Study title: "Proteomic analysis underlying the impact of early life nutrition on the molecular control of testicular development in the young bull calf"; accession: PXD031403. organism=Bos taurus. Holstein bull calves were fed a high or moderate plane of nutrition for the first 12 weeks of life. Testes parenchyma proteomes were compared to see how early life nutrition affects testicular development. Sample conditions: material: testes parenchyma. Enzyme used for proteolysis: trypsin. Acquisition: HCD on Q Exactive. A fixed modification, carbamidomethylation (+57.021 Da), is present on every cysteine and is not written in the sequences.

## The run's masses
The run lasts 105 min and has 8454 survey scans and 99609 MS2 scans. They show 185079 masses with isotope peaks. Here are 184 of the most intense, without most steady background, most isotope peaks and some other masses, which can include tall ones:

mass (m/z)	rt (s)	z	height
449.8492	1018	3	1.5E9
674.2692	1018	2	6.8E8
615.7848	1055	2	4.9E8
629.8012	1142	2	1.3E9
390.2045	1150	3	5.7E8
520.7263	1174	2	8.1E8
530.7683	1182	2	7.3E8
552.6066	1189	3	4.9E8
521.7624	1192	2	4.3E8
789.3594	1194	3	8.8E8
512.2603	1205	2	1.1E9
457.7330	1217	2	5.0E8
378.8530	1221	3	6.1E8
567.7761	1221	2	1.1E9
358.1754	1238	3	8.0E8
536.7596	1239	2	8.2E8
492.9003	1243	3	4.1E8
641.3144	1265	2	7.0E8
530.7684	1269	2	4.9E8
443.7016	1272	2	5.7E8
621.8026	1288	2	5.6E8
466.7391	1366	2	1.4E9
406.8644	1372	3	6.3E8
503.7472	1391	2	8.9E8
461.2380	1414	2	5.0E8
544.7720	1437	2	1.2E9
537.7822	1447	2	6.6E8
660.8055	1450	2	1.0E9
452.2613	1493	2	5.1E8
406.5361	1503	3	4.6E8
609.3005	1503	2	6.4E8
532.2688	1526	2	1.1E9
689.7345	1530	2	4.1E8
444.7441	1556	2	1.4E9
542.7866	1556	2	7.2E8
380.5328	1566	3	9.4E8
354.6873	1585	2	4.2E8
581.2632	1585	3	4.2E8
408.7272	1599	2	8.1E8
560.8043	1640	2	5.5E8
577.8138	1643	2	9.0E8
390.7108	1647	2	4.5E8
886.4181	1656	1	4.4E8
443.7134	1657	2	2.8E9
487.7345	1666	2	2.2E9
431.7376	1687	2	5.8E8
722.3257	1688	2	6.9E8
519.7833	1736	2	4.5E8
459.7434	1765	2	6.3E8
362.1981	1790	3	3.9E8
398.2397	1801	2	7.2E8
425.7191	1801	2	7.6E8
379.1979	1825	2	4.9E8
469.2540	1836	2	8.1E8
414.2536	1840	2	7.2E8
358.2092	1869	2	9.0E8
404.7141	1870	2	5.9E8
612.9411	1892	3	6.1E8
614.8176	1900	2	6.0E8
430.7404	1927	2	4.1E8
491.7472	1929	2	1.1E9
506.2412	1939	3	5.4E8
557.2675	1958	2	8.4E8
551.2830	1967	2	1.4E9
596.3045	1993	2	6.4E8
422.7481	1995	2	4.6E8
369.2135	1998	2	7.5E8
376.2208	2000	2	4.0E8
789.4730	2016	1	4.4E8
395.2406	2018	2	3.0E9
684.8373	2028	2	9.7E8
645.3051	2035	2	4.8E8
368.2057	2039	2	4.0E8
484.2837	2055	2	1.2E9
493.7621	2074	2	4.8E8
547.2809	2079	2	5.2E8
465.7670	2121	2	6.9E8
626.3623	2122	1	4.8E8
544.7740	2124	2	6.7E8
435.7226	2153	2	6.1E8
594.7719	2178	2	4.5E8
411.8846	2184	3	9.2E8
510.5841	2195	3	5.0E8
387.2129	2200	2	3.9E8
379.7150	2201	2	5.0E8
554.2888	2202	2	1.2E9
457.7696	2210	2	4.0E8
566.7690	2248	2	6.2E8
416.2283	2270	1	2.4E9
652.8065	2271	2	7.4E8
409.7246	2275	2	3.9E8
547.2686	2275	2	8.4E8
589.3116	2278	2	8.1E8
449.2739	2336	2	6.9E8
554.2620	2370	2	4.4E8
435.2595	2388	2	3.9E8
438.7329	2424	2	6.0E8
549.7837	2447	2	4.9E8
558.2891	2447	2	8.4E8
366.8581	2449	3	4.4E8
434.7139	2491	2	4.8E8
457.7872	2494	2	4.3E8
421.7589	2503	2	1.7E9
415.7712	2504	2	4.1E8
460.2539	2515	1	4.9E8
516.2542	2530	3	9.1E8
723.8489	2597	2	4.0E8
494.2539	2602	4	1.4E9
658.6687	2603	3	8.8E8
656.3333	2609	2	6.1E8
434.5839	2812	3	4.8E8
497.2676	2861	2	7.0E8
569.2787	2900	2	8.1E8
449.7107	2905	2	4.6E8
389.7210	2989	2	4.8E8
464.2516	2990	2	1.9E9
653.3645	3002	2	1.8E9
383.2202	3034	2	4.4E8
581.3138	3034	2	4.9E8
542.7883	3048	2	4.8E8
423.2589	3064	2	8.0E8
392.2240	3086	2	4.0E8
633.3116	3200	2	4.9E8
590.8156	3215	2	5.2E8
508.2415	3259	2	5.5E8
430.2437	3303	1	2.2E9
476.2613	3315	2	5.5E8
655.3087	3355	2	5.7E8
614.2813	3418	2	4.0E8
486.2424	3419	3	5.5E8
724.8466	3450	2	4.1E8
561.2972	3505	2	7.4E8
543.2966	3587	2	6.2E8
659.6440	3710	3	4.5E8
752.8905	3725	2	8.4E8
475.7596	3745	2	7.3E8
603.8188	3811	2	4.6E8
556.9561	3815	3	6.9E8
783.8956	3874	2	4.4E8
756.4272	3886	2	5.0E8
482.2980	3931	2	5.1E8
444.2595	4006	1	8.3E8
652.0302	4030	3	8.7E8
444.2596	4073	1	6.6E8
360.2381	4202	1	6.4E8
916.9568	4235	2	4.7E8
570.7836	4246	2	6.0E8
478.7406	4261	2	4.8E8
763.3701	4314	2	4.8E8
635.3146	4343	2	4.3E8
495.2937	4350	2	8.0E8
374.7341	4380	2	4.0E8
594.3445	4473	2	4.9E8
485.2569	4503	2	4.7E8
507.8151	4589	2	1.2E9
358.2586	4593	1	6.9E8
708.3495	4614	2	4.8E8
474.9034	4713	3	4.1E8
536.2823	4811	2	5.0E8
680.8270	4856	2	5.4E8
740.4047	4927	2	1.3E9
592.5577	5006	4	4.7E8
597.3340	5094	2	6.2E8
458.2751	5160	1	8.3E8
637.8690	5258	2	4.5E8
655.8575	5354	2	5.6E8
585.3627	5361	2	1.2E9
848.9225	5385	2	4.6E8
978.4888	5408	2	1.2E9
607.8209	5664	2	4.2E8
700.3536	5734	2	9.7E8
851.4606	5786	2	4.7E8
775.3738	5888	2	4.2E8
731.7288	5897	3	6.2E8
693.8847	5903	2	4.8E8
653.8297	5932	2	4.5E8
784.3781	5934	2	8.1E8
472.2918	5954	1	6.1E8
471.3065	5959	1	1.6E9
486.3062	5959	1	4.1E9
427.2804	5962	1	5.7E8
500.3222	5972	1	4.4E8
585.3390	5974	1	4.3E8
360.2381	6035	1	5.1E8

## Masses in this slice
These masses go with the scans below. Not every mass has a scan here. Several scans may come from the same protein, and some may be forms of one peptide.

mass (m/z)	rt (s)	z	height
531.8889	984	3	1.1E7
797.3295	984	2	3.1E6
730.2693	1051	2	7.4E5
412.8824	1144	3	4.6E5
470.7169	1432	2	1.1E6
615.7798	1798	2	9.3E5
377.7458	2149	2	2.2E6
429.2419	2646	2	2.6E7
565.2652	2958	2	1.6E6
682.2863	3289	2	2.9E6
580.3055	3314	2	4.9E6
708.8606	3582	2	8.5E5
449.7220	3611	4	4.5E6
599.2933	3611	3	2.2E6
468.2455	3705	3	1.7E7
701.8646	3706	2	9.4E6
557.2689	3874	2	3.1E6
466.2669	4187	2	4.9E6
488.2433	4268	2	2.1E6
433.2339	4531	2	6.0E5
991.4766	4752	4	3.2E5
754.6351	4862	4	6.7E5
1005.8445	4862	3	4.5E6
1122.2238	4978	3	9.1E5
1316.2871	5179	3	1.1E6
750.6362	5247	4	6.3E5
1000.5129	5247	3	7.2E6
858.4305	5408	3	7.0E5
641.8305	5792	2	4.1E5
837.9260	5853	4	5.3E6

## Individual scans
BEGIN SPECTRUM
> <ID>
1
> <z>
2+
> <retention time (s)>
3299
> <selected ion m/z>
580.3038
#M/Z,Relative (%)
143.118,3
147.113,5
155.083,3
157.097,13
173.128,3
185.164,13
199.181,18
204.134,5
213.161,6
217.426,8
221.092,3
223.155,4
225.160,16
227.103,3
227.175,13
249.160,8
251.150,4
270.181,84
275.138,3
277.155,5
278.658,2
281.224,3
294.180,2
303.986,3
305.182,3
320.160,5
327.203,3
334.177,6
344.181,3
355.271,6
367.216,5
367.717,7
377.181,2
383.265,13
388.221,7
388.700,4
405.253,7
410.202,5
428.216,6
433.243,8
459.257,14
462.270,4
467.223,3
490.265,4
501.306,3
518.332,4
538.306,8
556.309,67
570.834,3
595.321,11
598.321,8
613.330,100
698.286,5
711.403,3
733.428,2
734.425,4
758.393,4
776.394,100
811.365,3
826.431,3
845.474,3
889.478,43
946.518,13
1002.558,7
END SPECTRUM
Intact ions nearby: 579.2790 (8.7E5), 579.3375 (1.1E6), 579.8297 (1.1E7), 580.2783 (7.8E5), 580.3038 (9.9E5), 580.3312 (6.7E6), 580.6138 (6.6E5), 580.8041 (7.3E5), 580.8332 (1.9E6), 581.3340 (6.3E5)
Peptide: GLYDLPQEPK, 90%
From: Docking protein 1 (DOK1, Q5EA84)
Assignments: 598.32 -> y5 | 334.18 -> b3 | 147.11 -> y1 | 143.12 -> a2 | 711.40 -> y6 | 826.43 -> y7

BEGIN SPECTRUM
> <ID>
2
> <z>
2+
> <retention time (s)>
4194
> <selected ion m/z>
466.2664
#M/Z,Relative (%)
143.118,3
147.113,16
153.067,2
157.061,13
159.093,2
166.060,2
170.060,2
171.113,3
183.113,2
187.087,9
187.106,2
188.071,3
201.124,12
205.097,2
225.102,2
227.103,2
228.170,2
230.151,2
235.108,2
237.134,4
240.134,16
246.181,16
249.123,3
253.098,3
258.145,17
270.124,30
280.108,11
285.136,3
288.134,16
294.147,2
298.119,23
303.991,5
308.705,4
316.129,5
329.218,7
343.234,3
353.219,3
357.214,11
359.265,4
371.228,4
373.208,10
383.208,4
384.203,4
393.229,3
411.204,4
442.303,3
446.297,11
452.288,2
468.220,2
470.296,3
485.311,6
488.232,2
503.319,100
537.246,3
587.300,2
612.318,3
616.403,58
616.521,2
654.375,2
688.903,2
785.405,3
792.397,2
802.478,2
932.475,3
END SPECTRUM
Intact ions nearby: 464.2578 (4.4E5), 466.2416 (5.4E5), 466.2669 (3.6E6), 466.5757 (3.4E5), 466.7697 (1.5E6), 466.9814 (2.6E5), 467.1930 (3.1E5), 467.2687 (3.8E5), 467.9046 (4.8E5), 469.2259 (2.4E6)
Peptide: EWIGSLVK, 99%
From: 3 beta-hydroxysteroid dehydrogenase/Delta 5-->4-isomerase (HSD3B, P14893)
Assignments: 503.32 -> y5 | 616.40 -> y6 | 298.12 -> b2-H2O | 258.15 -> internal-IGS | 147.11 -> y1 | 240.13 -> internal-IGS-H2O | 288.13 -> a2 | 246.18 -> y2 | 201.12 -> internal-SL | 357.21 -> internal-GSLV | 446.30 -> y4 | 485.31 -> y5-H2O | 316.13 -> b2 | 308.71 -> y6++ | 359.27 -> y3 | 411.20 -> b3-H2O | 371.23 -> internal-IGSL | 393.23 -> y7-NH3++ | 143.12 -> internal-IG-CO | 171.11 -> internal-IG | 468.22 -> b4-H2O | 159.09 -> immonium W | 802.48 -> y7 | 183.11 -> internal-SL-H2O | 228.17 -> y2-H2O
Another precursor seems to contribute: DLVHFPTVDPEK, 3+, precursor 466.24. Ions: 373.21 -> y3 | 488.23 -> y4 | 587.30 -> y5 | 612.32 -> b5 | 785.41 -> y7 | 932.48 -> y8

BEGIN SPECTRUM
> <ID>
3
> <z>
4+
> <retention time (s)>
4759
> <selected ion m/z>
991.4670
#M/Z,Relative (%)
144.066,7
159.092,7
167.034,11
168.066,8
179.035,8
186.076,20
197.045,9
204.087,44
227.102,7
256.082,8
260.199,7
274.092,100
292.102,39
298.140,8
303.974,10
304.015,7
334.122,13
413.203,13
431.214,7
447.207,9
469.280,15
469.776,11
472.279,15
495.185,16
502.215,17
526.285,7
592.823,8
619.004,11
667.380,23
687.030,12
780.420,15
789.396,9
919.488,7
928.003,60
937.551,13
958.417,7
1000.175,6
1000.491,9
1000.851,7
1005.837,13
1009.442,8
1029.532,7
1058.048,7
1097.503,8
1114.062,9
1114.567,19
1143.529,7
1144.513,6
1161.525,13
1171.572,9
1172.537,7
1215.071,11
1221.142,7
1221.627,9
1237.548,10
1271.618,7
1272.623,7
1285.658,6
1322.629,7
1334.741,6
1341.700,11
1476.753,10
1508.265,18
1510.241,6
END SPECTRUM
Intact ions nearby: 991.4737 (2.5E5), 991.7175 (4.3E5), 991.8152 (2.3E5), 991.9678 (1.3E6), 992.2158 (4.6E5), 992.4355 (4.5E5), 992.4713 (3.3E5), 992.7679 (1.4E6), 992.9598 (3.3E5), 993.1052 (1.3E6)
Peptide: WM[+15.9949]LQTLNEEPPTPEPAVEPPRTPELK plus O-linked sugar of composition HexNAc1Hex1NeuAc2 (+947.323 Da), site not determined, 90%
From: Thioredoxin domain-containing protein 5 (TXNDC5, A0A3Q1LUG9)
Assignments: 274.09 -> ox NeuAc-H2O | 928.00 -> y17++ | 204.09 -> ox HexNAc | 292.10 -> ox NeuAc | 667.38 -> y12++ | 186.08 -> ox HexNAc-H2O | 1114.57 -> y20++ iso1 | 1508.27 -> Y0++ | 469.28 -> y8++ | 780.42 -> y14++ | 937.55 -> y8 | 1161.53 -> b9 | 334.12 -> b2 | 1005.84 -> Y0+++ | 1341.70 -> y24++ | 619.00 -> y17+++ | 1215.07 -> b21++ | 1114.06 -> y20++ | 447.21 -> b3 | 789.40 -> b6 | 298.14 -> internal-EPA | 168.07 -> ox HexNAc-2H2O | 1143.53 -> b9-H2O | 227.10 -> internal-EP | 1221.14 -> y22++ | 159.09 -> immonium W | 260.20 -> y2 | 919.49 -> y17-NH3++ | 144.07 -> ox HexNAc fragment | 1144.51 -> b9-NH3

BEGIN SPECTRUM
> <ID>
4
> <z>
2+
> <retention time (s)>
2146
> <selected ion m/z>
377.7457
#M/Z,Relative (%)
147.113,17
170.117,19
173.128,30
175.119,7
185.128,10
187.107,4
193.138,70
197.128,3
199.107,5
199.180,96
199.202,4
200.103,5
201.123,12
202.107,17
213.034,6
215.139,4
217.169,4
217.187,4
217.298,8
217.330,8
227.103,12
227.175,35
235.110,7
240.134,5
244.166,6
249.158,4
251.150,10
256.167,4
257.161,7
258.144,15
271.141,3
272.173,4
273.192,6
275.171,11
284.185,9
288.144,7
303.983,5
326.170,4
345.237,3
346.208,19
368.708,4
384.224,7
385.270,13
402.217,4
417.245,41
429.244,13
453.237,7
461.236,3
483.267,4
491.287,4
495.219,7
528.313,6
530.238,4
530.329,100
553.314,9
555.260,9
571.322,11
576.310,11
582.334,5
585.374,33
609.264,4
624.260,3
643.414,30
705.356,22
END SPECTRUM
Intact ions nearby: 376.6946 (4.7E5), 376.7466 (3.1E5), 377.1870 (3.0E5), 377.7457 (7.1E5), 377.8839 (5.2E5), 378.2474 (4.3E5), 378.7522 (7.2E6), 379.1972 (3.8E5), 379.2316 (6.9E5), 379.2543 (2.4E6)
Peptide: unknown

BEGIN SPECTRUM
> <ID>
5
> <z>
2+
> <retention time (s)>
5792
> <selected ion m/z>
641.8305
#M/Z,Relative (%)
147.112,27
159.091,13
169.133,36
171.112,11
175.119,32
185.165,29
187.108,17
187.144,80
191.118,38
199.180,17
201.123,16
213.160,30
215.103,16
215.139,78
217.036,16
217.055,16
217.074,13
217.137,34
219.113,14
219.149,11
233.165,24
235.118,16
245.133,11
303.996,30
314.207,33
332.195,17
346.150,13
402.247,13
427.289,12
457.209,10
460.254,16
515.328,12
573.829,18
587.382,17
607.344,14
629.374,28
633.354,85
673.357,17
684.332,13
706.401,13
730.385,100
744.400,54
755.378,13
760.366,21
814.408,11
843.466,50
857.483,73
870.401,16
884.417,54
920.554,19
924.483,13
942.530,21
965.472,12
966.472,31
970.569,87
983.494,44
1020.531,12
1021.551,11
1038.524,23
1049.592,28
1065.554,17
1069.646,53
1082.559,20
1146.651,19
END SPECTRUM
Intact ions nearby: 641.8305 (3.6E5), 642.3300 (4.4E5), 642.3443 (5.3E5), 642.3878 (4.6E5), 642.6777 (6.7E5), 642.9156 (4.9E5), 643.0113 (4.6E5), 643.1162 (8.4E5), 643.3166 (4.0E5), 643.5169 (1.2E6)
Peptide: LMNSMVAEFLK, 90%
From: Adenylyl cyclase-associated protein (CAP2, A0A3Q1MG38)
Assignments: 217.14 -> a2 | 147.11 -> y1 | 1038.52 -> y9 | 607.34 -> y5 | 924.48 -> y8 | 245.13 -> b2
Another precursor seems to contribute: TLVLLDNLNLR, 2+, precursor 642.39. Ions: 175.12 -> y1 | 215.14 -> b2 | 314.21 -> b3 | 402.25 -> y3 | 427.29 -> b4 | 515.33 -> y4 | 629.37 -> y5 | 744.40 -> y6 | 857.48 -> y7 | 970.57 -> y8

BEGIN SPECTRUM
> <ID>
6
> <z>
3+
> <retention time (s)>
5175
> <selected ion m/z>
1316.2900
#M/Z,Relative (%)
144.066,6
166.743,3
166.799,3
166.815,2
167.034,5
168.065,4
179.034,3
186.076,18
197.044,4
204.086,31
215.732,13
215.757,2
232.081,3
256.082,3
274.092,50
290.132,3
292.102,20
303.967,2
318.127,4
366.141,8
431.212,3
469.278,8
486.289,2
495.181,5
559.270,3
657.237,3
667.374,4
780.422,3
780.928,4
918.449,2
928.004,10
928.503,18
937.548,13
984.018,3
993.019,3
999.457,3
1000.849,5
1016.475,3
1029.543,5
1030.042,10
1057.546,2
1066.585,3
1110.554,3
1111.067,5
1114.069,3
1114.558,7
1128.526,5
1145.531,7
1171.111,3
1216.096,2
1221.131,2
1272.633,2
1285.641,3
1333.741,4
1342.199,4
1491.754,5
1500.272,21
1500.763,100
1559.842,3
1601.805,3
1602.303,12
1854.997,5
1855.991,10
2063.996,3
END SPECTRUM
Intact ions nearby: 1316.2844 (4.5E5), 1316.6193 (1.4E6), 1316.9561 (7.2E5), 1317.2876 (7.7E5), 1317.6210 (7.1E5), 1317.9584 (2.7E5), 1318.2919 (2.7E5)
Peptide: WMLQTLNEEPPTPEPAVEPPRTPELK with O-linked sugar of composition HexNAc1Hex1NeuAc2 (+947.323 Da); the site is not settled, 90%
From: Thioredoxin domain-containing protein 5 (TXNDC5, A0A3Q1LUG9)
Assignments: 274.09 -> ox NeuAc-H2O | 204.09 -> ox HexNAc | 1500.27 -> Y0++ | 292.10 -> ox NeuAc | 186.08 -> ox HexNAc-H2O | 928.50 -> y17++ iso1 | 937.55 -> y8 | 1855.99 -> y17 iso1 | 928.00 -> y17++ | 469.28 -> y8++ | 366.14 -> ox HexHexNAc | 1145.53 -> b9 | 144.07 -> ox HexNAc fragment | 1855.00 -> y17 | 318.13 -> b2 | 667.37 -> y12++ | 1333.74 -> y12 | 168.07 -> ox HexNAc-2H2O | 780.93 -> y14++ iso1 | 290.13 -> a2 | 1114.07 -> y20++ | 657.24 -> ox HexHexNAcNeuAc | 1601.81 -> Y1++ | 780.42 -> y14++ | 1559.84 -> y14 | 431.21 -> b3 | 999.46 -> b8-NH3 | 559.27 -> b4 | 1066.59 -> y9 | 1016.48 -> b8 | 984.02 -> y18-NH3++ | 1221.13 -> y22++ | 486.29 -> y4

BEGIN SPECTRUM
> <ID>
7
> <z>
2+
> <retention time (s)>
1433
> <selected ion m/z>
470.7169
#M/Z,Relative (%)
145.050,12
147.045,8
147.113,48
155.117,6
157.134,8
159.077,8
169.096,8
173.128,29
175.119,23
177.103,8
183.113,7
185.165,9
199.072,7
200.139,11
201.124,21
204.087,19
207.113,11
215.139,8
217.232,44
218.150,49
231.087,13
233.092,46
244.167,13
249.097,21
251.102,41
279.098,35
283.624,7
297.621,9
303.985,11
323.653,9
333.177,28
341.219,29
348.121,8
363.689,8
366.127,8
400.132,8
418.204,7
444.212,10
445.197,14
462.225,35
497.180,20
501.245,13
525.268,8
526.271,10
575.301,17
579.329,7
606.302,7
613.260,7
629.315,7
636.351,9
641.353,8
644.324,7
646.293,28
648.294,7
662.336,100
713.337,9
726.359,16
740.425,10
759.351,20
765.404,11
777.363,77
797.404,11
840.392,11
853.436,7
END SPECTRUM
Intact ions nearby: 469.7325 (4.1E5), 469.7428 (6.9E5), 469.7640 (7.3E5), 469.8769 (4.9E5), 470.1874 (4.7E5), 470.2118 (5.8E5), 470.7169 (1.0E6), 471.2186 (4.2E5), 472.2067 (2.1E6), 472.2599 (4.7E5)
Peptide: YN[+0.9840]SLEDAK, 99%
From: Thioredoxin domain-containing protein 5 (TXNDC5, A0A3Q1LUG9)
Assignments: 662.34 -> y6 | 777.36 -> y7 | 218.15 -> y2 | 147.11 -> y1 | 251.10 -> a2 | 279.10 -> b2 | 333.18 -> y3 | 201.12 -> y2-NH3 | 759.35 -> y7-H2O | 575.30 -> y5 | 445.20 -> y4-NH3 | 200.14 -> y2-H2O | 444.21 -> y4-H2O | 366.13 -> b3 | 348.12 -> b3-H2O | 644.32 -> y6-H2O

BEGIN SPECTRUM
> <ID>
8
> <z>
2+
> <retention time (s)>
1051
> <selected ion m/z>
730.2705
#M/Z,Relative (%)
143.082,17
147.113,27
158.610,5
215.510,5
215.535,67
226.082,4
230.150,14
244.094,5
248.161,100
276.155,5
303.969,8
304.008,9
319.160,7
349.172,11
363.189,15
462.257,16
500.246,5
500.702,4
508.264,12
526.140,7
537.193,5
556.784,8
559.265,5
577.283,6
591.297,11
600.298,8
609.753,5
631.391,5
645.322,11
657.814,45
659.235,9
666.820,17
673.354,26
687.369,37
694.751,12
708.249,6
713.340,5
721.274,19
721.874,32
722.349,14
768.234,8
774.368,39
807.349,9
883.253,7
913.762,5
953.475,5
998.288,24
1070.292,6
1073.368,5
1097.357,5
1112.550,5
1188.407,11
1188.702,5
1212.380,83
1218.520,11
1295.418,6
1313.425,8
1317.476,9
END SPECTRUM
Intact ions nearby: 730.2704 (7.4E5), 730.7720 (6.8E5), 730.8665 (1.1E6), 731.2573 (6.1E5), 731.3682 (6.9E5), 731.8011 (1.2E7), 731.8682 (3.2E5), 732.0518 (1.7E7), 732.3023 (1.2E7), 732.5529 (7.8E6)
Peptide: AAEDDEDDDVDTK + a sodium ion in place of a proton (+21.982 Da) (site open), 90%
From: Prothymosin alpha (PTMA, P01252)
Assignments: 248.16 -> y2 | 1212.38 -> b11 | 147.11 -> y1 | 998.29 -> b9 | 721.27 -> parent-H2O++ | 143.08 -> b2 | 462.26 -> y4 | 363.19 -> y3 | 230.15 -> y2-H2O | 694.75 -> y12++ | 1188.41 -> y10 | 659.24 -> y11++ | 807.35 -> y7 | 1317.48 -> y11 | 1313.43 -> b12 | 768.23 -> b7 | 883.25 -> b8 | 1295.42 -> b12-H2O | 577.28 -> y5 | 1097.36 -> b10 | 537.19 -> y9++ | 559.27 -> y5-H2O

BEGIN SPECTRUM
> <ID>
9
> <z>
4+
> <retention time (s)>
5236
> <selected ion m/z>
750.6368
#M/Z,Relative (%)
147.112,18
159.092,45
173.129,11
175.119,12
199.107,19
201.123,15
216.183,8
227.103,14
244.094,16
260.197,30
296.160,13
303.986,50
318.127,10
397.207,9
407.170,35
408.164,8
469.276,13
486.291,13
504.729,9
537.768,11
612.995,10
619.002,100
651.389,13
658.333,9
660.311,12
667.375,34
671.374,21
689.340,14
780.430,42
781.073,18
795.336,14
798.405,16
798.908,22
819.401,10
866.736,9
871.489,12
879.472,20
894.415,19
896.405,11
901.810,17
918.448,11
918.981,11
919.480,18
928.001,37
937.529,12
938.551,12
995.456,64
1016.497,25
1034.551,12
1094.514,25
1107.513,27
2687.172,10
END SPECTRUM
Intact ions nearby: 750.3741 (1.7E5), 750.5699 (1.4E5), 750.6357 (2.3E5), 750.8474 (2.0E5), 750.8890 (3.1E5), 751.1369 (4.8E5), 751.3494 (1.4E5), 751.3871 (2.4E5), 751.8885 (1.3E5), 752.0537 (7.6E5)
Peptide: WMLQTLNEEPPTPEPAVEPPRTPELK, 90%
From: Thioredoxin domain-containing protein 5 (TXNDC5, A0A3Q1LUG9)
Assignments: 619.00 -> y17+++ | 159.09 -> immonium W | 780.43 -> y14++ | 928.00 -> y17++ | 667.38 -> y12++ | 260.20 -> y2 | 879.47 -> y16++ | 199.11 -> internal-PT | 147.11 -> y1 | 919.48 -> y17-NH3++ | 244.09 -> internal-NE | 227.10 -> internal-EP | 296.16 -> internal-PPT | 469.28 -> y8++ | 486.29 -> y4 | 660.31 -> b5 | 318.13 -> b2 | 397.21 -> internal-EPAV

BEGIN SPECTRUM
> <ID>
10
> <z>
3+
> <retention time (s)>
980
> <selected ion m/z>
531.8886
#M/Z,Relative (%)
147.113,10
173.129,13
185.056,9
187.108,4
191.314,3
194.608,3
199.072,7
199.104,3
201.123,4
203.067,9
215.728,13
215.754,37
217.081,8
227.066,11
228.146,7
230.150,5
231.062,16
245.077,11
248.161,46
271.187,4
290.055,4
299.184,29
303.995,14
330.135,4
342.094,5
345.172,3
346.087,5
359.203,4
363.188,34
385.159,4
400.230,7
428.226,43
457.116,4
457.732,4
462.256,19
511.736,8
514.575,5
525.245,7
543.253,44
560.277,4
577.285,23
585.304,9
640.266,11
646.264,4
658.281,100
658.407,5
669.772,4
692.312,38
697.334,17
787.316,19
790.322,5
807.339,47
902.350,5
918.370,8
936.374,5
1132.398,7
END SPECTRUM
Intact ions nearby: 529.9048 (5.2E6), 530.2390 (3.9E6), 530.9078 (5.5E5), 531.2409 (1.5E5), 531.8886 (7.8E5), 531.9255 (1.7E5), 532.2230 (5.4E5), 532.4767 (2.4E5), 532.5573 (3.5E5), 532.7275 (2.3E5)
Against scan 8, this peptide measures about 134.12 Da heavier. Recurring here: scan 8's y1, y2, y3, y4, y5 and y7. Moved by the same mass: that scan's b7 to 902.35 (b8 here), b9 to 1132.40 (b10 here).
Peptide: RAAEDDEDDDVDTK, 99%
From: Prothymosin alpha (PTMA, P01252)
Assignments: 658.28 -> b6 | 807.34 -> y7 | 248.16 -> y2 | 543.25 -> b5 | 428.23 -> b4 | 692.31 -> y6 | 363.19 -> y3 | 299.18 -> b3 | 577.29 -> y5 | 787.32 -> b7 | 462.26 -> y4 | 231.06 -> internal-DD | 227.07 -> internal-ED-H2O | 245.08 -> internal-ED | 640.27 -> b6-H2O | 147.11 -> y1 | 203.07 -> internal-DD-CO | 217.08 -> internal-DT | 918.37 -> y8-H2O | 400.23 -> a4 | 199.07 -> internal-DT-H2O | 1132.40 -> b10 | 525.25 -> b5-H2O | 228.15 -> b2 | 230.15 -> y2-H2O | 346.09 -> internal-DDD | 936.37 -> y8 | 902.35 -> b8 | 271.19 -> a3 | 385.16 -> b7-H2O++

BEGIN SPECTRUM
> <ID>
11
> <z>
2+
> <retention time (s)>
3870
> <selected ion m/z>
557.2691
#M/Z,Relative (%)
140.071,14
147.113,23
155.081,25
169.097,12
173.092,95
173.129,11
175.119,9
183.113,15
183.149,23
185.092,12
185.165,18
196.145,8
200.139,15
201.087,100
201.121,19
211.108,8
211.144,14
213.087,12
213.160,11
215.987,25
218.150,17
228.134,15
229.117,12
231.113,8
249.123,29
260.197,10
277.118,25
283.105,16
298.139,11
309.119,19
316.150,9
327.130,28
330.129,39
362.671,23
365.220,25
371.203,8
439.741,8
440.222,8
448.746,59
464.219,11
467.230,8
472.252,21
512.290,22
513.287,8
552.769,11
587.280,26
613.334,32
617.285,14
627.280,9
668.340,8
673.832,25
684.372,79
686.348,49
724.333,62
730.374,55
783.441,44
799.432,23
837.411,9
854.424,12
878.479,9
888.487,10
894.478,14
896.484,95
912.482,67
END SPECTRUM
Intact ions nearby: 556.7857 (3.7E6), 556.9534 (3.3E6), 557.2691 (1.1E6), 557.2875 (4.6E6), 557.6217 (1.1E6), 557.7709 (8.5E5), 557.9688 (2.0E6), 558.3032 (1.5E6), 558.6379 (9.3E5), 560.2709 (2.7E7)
Peptide: EFIPYMADK, 85%
From: UDP-glucose ceramide glucosyltransferase-like 1 (UGGT1, A0AAA9TE87)
Assignments: 724.33 -> y6 | 249.12 -> a2 | 277.12 -> b2 | 147.11 -> y1 | 362.67 -> y6++ | 464.22 -> y4 | 627.28 -> y5 | 837.41 -> y7 | 316.15 -> y3-NH3
Another precursor seems to contribute: AEEVATFFAK, 2+, precursor 556.79. Ions: 201.09 -> b2 | 218.15 -> y2 | 330.13 -> b3 | 365.22 -> y3 | 512.29 -> y4 | 613.33 -> y5 | 684.37 -> y6 | 783.44 -> y7 | 912.48 -> y8

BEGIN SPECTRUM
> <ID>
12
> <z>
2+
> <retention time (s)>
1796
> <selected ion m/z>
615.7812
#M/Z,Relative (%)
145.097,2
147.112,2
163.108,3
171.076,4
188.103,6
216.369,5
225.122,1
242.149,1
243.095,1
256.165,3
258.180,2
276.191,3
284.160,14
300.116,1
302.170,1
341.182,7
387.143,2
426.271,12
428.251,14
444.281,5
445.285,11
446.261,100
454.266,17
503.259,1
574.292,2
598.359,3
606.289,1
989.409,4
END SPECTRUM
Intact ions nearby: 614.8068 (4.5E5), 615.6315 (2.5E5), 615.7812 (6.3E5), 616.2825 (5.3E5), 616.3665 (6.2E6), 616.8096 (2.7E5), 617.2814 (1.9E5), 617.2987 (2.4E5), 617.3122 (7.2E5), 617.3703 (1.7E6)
Peptide: LQEEYYEEK, 90%
From: BCL9 like (BCL9L, A0AAA9T3R5)
Assignments: 989.41 -> y7 | 147.11 -> y1 | 242.15 -> b2 | 225.12 -> b2-NH3

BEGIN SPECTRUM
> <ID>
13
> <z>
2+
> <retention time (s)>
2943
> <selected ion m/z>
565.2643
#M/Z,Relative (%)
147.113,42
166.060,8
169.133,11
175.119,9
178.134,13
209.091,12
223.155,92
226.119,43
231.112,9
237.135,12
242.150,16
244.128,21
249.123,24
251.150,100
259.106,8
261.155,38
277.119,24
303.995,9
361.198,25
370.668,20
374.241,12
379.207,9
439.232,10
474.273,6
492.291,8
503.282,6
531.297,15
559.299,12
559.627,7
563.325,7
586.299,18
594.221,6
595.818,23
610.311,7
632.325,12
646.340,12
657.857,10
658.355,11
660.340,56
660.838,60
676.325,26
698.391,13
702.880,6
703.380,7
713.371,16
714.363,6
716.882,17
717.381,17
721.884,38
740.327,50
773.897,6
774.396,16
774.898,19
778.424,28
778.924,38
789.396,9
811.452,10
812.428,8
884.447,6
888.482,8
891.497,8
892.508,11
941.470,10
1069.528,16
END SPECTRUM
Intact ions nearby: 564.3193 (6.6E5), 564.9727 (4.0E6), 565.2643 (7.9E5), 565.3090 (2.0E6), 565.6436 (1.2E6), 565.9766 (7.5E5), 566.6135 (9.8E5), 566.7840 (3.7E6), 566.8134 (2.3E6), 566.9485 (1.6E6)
Relative to scan 11, the neutral mass is about 15.99 Da heavier. Recurring here: that scan's b2 and y1. Shifted by that mass, divided by the ion's charge: that scan's y6 to 740.33, y6++ to 370.67.
Peptide: EFIPYM[+15.9949]ADK, 90%
From: UDP-glucose ceramide glucosyltransferase-like 1 (UGGT1, A0AAA9TE87)
Assignments: 740.33 -> y6 | 147.11 -> y1 | 277.12 -> b2 | 249.12 -> a2 | 244.13 -> y2-H2O | 370.67 -> y6++ | 259.11 -> b2-H2O

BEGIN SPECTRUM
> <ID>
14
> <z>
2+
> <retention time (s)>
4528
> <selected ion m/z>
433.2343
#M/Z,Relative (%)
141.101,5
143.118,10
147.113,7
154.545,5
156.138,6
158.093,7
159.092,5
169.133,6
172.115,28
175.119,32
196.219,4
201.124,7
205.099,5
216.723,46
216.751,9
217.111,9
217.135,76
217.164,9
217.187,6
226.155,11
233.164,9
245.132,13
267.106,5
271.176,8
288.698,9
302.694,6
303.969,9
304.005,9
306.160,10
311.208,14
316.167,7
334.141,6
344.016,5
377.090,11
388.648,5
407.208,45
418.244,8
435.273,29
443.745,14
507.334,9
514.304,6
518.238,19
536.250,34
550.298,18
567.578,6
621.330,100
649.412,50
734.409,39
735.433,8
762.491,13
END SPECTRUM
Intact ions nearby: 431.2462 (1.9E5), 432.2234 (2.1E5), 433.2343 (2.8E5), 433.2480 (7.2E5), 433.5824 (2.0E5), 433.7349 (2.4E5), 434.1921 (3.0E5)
Peptide: MLADFLR, 95%
From: Regulation of nuclear pre-mRNA domain-containing protein 1A (RPRD1A, Q0P5J9)
Assignments: 621.33 -> y5 | 217.14 -> a2 | 734.41 -> y6 | 175.12 -> y1 | 435.27 -> y3 | 550.30 -> y4 | 245.13 -> b2 | 418.24 -> y3-NH3 | 271.18 -> y2-NH3 | 158.09 -> y1-NH3 | 316.17 -> b3 | 334.14 -> internal-ADF

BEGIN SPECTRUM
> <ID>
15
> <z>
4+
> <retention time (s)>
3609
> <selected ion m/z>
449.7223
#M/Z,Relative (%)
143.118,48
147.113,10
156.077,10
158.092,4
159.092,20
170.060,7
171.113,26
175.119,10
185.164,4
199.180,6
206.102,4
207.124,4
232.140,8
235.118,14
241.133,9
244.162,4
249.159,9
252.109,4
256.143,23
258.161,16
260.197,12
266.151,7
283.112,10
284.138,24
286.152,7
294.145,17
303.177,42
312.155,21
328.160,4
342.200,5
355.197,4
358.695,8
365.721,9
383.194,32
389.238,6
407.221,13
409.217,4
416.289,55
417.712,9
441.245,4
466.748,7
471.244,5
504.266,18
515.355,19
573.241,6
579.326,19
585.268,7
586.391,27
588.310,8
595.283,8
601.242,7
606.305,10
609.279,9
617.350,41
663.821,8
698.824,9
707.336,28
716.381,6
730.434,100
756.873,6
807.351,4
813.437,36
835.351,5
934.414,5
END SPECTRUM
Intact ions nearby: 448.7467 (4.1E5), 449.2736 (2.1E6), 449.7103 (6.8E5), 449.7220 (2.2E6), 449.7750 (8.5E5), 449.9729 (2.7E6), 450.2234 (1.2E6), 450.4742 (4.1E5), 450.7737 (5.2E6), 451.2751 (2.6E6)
Peptide: PWVSDFNHPHYLAGR, 90%
Assignments: 303.18 -> y3 | 813.44 -> y7 | 707.34 -> y12++ | 284.14 -> b2 | 256.14 -> a2 | 159.09 -> immonium W | 579.33 -> y5 | 407.22 -> y7++ | 175.12 -> y1 | 606.31 -> y10++ | 609.28 -> b10++ | 698.82 -> y12-NH3++ | 663.82 -> y11++ | 358.70 -> y6++ | 232.14 -> y2 | 585.27 -> b5 | 286.15 -> y3-NH3 | 756.87 -> y13++ | 716.38 -> y6 | 158.09 -> y1-NH3

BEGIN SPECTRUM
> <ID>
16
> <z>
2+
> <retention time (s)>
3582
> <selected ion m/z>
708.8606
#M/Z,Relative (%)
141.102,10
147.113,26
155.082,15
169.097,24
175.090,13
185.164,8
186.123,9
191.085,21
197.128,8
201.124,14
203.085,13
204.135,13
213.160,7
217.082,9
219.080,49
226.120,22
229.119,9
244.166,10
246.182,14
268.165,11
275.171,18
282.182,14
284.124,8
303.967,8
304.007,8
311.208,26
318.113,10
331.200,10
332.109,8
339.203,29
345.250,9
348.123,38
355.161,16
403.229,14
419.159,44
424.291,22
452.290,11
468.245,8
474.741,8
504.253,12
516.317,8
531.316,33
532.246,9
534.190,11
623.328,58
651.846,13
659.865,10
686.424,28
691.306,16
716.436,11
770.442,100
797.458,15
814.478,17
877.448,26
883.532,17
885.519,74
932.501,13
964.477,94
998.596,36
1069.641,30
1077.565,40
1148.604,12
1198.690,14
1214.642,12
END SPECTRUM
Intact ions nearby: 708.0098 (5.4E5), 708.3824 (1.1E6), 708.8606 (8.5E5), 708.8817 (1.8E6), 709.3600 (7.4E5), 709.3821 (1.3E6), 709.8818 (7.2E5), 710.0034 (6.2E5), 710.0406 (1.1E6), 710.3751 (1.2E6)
Peptide: AMDTDLPAAPSLSK, 90%
From: Nucleolar protein 1 (NOP2, F1N3G2)
Assignments: 770.44 -> y8 | 419.16 -> b4 | 348.12 -> internal-MDT | 531.32 -> y5 | 147.11 -> y1 | 883.53 -> y9 | 282.18 -> internal-LPA | 175.09 -> a2 | 203.09 -> b2 | 1214.64 -> y12 | 534.19 -> b5 | 318.11 -> b3 | 332.11 -> internal-DTD

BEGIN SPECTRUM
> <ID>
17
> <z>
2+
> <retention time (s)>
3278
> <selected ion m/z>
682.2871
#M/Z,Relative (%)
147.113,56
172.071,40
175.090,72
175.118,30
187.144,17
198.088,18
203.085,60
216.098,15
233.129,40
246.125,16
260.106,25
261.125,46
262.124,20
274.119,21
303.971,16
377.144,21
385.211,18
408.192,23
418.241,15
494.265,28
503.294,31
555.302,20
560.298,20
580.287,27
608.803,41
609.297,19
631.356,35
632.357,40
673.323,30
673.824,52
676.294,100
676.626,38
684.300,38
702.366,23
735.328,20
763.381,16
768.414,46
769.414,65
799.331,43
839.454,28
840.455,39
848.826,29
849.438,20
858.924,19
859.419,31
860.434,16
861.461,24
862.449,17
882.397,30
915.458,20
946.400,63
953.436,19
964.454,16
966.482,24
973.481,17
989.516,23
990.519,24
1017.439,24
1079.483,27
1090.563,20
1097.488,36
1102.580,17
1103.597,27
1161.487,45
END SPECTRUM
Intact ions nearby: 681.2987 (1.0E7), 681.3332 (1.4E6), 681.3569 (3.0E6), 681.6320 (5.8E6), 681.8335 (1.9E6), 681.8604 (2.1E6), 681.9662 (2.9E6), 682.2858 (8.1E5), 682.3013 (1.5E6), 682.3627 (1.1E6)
Peptide: MAGSAFDFENM[+15.9949]K, 99%
From: Rab GDP dissociation inhibitor alpha (GDI1, P21856)
Assignments: 175.09 -> a2 | 946.40 -> y7 | 203.09 -> b2 | 147.11 -> y1 | 1161.49 -> y10 | 799.33 -> y6 | 684.30 -> y5 | 1097.49 -> y10-CH4SO | 882.40 -> y7-CH4SO | 260.11 -> b3 | 1017.44 -> y8 | 408.19 -> y3 | 735.33 -> y6-CH4SO | 953.44 -> y8-CH4SO | 198.09 -> internal-AGS-H2O | 216.10 -> internal-AGS

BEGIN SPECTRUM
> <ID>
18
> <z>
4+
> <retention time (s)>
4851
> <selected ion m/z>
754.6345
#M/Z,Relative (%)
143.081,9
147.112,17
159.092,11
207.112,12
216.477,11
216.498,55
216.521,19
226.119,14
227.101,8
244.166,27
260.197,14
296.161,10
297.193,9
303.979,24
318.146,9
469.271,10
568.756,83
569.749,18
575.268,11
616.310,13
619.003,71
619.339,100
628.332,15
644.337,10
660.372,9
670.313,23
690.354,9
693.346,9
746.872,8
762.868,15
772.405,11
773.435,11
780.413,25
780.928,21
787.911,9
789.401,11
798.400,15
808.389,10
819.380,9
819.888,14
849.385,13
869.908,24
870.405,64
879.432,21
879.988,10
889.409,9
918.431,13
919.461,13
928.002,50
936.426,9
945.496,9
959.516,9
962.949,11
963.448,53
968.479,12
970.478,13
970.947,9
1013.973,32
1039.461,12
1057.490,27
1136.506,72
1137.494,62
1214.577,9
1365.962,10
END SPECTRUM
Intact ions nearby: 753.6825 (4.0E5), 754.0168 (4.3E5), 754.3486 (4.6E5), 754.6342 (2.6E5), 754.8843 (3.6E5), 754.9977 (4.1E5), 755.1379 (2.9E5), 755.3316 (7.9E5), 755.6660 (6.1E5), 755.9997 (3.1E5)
Relative to scan 9, this peptide measures about 15.99 Da heavier. Shared peaks include scan 9's y1, y2, y8++, y14++, y17++ and y17+++.
Peptide: WM[+15.9949]LQTLNEEPPTPEPAVEPPRTPELK, 90%
From: Thioredoxin domain-containing protein 5 (TXNDC5, A0A3Q1LUG9)
Assignments: 619.34 -> y17+++ iso1 | 619.00 -> y17+++ | 928.00 -> y17++ | 780.41 -> y14++ | 147.11 -> y1 | 260.20 -> y2 | 968.48 -> b8-CH4SO | 575.27 -> b4 | 159.09 -> immonium W | 789.40 -> b6 | 469.27 -> y8++

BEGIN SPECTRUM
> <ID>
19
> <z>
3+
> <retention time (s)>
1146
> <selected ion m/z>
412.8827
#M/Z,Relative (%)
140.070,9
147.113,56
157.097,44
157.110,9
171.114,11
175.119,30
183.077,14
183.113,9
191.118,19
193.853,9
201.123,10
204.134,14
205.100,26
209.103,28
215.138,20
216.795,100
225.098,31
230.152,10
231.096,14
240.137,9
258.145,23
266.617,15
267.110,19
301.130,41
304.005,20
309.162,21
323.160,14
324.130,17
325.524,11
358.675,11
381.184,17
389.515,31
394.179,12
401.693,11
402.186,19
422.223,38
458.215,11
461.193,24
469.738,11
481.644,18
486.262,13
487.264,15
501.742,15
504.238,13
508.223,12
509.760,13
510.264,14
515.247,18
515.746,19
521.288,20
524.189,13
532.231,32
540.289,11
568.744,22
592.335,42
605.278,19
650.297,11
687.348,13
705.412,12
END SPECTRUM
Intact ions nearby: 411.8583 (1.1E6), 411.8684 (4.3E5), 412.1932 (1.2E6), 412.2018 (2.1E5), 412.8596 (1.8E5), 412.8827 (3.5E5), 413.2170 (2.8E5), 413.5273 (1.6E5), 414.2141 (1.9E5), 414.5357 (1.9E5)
Peptide: DHAHALAVSSTK, 75%
Assignments: 147.11 -> y1 | 592.34 -> y6 | 422.22 -> y4 | 532.23 -> b5 | 225.10 -> a2 | 461.19 -> b4 | 258.15 -> internal-AVS | 521.29 -> y5 | 324.13 -> b3 | 266.62 -> b5++ | 231.10 -> b4++ | 323.16 -> b6++ | 705.41 -> y7 | 358.68 -> b7++ | 230.15 -> y2-H2O

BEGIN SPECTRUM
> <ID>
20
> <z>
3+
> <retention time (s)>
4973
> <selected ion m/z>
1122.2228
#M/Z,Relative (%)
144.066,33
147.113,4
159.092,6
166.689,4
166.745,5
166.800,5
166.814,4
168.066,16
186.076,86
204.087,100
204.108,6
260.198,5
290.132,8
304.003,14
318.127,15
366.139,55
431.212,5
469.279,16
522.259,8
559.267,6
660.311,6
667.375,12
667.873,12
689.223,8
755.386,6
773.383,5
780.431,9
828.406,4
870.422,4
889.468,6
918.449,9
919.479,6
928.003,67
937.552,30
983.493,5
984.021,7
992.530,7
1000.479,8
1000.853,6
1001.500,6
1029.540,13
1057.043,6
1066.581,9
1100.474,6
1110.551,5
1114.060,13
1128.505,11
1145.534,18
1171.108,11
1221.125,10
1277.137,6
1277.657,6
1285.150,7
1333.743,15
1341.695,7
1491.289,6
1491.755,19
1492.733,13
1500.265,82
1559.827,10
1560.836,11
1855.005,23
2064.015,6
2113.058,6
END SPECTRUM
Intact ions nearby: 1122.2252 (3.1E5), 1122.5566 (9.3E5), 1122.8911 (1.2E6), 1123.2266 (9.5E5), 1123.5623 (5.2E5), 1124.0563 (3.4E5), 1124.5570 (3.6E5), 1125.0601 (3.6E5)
Peptide: WMLQTLNEEPPTPEPAVEPPRTPELK plus O-linked sugar of composition HexNAc1Hex1 (+365.132 Da), site not determined, 90%
From: Thioredoxin domain-containing protein 5 (TXNDC5, A0A3Q1LUG9)
Assignments: 204.09 -> ox HexNAc | 186.08 -> ox HexNAc-H2O | 1500.27 -> Y0++ | 928.00 -> y17++ | 366.14 -> ox HexHexNAc | 144.07 -> ox HexNAc fragment | 937.55 -> y8 | 1855.01 -> y17 | 1145.53 -> b9 | 469.28 -> y8++ | 168.07 -> ox HexNAc-2H2O | 1333.74 -> y12 | 318.13 -> b2 | 1114.06 -> y20++ | 667.87 -> y12++ iso1 | 667.38 -> y12++ | 1128.51 -> b9-NH3 | 1560.84 -> y14 iso1 | 1221.13 -> y22++ | 1559.83 -> y14 | 780.43 -> y14++ | 1066.58 -> y9 | 522.26 -> internal-PPTPE | 290.13 -> a2 | 992.53 -> y18++ | 1285.15 -> y23++ | 984.02 -> y18-NH3++ | 1341.70 -> y24++ | 559.27 -> b4 | 919.48 -> y17-NH3++ | 2113.06 -> y19 | 660.31 -> b5 | 159.09 -> immonium W | 1057.04 -> y19++ | 755.39 -> b6-H2O | 260.20 -> y2 | 431.21 -> b3 | 870.42 -> b7-NH3 | 147.11 -> y1

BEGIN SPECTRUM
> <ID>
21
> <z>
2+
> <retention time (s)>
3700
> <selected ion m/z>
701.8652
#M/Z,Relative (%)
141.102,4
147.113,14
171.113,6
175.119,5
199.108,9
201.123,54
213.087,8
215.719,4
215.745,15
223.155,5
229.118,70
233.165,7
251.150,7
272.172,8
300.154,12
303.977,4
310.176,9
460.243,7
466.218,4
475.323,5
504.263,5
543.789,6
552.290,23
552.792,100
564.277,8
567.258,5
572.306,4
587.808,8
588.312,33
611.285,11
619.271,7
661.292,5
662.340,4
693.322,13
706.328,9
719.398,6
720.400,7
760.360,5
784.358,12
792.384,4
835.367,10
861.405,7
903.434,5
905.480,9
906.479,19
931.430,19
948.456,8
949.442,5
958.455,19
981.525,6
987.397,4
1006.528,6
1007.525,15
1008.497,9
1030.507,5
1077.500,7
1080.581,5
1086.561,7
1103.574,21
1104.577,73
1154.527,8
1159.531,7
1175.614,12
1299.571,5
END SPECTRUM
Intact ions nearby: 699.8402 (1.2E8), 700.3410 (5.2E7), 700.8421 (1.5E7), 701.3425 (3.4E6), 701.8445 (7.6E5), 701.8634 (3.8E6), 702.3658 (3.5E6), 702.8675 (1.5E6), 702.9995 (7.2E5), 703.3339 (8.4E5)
Peptide: DLAPTWEDLSKK, 99%
From: Thioredoxin domain-containing protein 5 (TXNDC5, A0A3Q1LUG9)
Assignments: 229.12 -> b2 | 201.12 -> a2 | 552.29 -> y9++ | 1103.57 -> y9 | 147.11 -> y1 | 300.15 -> b3 | 905.48 -> y7 | 587.81 -> y10++ | 1006.53 -> y8 | 719.40 -> y6 | 475.32 -> y4

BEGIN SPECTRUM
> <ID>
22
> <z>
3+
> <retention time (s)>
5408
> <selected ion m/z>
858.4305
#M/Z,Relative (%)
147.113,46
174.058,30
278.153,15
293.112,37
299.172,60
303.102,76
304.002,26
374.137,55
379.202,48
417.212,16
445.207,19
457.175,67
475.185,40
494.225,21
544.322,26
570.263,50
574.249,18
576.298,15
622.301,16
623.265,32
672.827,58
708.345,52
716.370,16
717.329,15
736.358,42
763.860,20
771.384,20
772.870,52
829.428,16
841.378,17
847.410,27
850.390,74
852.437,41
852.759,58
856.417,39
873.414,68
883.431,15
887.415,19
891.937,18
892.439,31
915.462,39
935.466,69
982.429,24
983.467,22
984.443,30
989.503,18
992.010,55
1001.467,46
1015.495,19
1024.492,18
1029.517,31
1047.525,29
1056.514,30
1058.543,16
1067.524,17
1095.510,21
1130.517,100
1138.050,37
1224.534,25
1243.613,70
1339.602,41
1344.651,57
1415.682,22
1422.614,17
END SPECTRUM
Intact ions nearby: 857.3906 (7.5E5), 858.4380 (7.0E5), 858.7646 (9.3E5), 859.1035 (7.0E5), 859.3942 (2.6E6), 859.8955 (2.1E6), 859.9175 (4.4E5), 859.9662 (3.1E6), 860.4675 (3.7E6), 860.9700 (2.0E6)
Peptide: QGLYELSAGNFELHVAQGDHFIK, 99%
From: Thioredoxin domain-containing protein 5 (TXNDC5, A0A3Q1LUG9)
Assignments: 935.47 -> y17++ | 299.17 -> b3 | 852.76 -> parent-NH3+++ | 992.01 -> y18++ | 147.11 -> y1 | 852.44 -> parent-H2O+++ | 856.42 -> y15++ | 915.46 -> y8 | 1138.05 -> y20++ | 892.44 -> y16++ iso1 | 1056.51 -> y19++ | 1047.53 -> y19-H2O++ | 847.41 -> y15-H2O++ | 544.32 -> y4 | 771.38 -> b14-H2O++ | 445.21 -> b4-NH3 | 1015.50 -> b19++ | 891.94 -> y16++ | 574.25 -> b5-NH3 | 716.37 -> y6 | 883.43 -> y16-NH3++ | 576.30 -> y10++

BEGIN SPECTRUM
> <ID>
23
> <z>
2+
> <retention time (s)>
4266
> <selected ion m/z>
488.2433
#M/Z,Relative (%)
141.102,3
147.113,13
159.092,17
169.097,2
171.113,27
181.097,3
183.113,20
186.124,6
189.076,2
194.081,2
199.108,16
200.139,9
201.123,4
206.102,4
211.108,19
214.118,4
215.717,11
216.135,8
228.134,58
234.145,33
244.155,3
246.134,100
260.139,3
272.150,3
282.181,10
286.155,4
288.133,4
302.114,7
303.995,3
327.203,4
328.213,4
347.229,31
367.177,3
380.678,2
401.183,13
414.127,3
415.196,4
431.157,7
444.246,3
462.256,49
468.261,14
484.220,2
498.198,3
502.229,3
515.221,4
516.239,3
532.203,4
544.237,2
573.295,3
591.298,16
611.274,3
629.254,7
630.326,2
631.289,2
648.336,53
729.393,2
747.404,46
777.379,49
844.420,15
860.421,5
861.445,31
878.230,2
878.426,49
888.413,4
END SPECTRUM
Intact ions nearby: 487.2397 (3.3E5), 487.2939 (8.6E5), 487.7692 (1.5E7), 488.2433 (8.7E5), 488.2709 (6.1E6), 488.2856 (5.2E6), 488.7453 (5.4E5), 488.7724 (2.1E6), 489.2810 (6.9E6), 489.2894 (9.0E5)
Peptide: PTWEDLSK, 99%
From: Thioredoxin domain-containing protein 5 (TXNDC5, A0A3Q1LUG9)
Assignments: 878.43 -> y7 | 462.26 -> y4 | 777.38 -> y6 | 234.15 -> y2 | 347.23 -> y3 | 171.11 -> a2 | 159.09 -> immonium W | 199.11 -> b2 | 591.30 -> y5 | 147.11 -> y1 | 216.14 -> y2-H2O | 431.16 -> internal-WED | 629.25 -> b5 | 860.42 -> y7-H2O | 532.20 -> internal-TWED | 367.18 -> b3-H2O | 444.25 -> y4-H2O | 181.10 -> b2-H2O | 380.68 -> y6-NH3++ | 544.24 -> internal-WEDL

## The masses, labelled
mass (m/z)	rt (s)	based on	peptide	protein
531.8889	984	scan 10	RAAEDDEDDDVDTK	PTMA
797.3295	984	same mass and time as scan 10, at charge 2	RAAEDDEDDDVDTK	PTMA
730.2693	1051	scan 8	AAEDDEDDDVDTK with a sodium ion in place of a proton (+21.982 Da); the site is not settled	PTMA
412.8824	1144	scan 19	DHAHALAVSSTK (uncertain)	-
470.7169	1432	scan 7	YN[+0.9840]SLEDAK	TXNDC5
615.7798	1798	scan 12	LQEEYYEEK	BCL9L
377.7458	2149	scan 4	unlabelled	-
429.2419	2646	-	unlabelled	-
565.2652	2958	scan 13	EFIPYM[+15.9949]ADK	UGGT1
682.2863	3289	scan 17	MAGSAFDFENM[+15.9949]K	GDI1
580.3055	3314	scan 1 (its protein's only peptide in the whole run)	GLYDLPQEPK	DOK1 (rests on one peptide)
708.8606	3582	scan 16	AMDTDLPAAPSLSK	NOP2
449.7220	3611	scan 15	PWVSDFNHPHYLAGR	-
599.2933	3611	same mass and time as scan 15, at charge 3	PWVSDFNHPHYLAGR	-
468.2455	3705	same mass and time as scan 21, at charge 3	DLAPTWEDLSKK	TXNDC5
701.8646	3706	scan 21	DLAPTWEDLSKK	TXNDC5
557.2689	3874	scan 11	EFIPYMADK	UGGT1
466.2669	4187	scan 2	EWIGSLVK	HSD3B
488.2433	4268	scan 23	PTWEDLSK	TXNDC5
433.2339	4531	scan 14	MLADFLR	RPRD1A
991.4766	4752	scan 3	WM[+15.9949]LQTLNEEPPTPEPAVEPPRTPELK with O-linked sugar of composition HexNAc1Hex1NeuAc2 (+947.323 Da); the site is not settled	TXNDC5
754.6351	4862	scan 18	WM[+15.9949]LQTLNEEPPTPEPAVEPPRTPELK	TXNDC5
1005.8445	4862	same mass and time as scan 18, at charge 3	WM[+15.9949]LQTLNEEPPTPEPAVEPPRTPELK	TXNDC5
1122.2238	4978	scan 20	WMLQTLNEEPPTPEPAVEPPRTPELK plus O-linked sugar of composition HexNAc1Hex1 (+365.132 Da), site not determined	TXNDC5
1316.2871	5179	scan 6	WMLQTLNEEPPTPEPAVEPPRTPELK and O-linked sugar of composition HexNAc1Hex1NeuAc2 (+947.323 Da), position not fixed by the fragments	TXNDC5
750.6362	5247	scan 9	WMLQTLNEEPPTPEPAVEPPRTPELK	TXNDC5
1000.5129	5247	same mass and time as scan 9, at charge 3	WMLQTLNEEPPTPEPAVEPPRTPELK	TXNDC5
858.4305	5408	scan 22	QGLYELSAGNFELHVAQGDHFIK	TXNDC5
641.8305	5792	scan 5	LMNSMVAEFLK	CAP2
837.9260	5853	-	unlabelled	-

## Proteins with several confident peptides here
- Scans 3, 6, 7, 9, 18, 20, 21, 22 and 23: 5 peptides of Thioredoxin domain-containing protein 5 (TXNDC5, A0A3Q1LUG9). These scans cover residues 111-118, 168-216 and 360-371 of its 437 residues.
- Scans 8 and 10: 2 peptides of Prothymosin alpha (PTMA, P01252). These scans cover residues 89-102 of its 110 residues.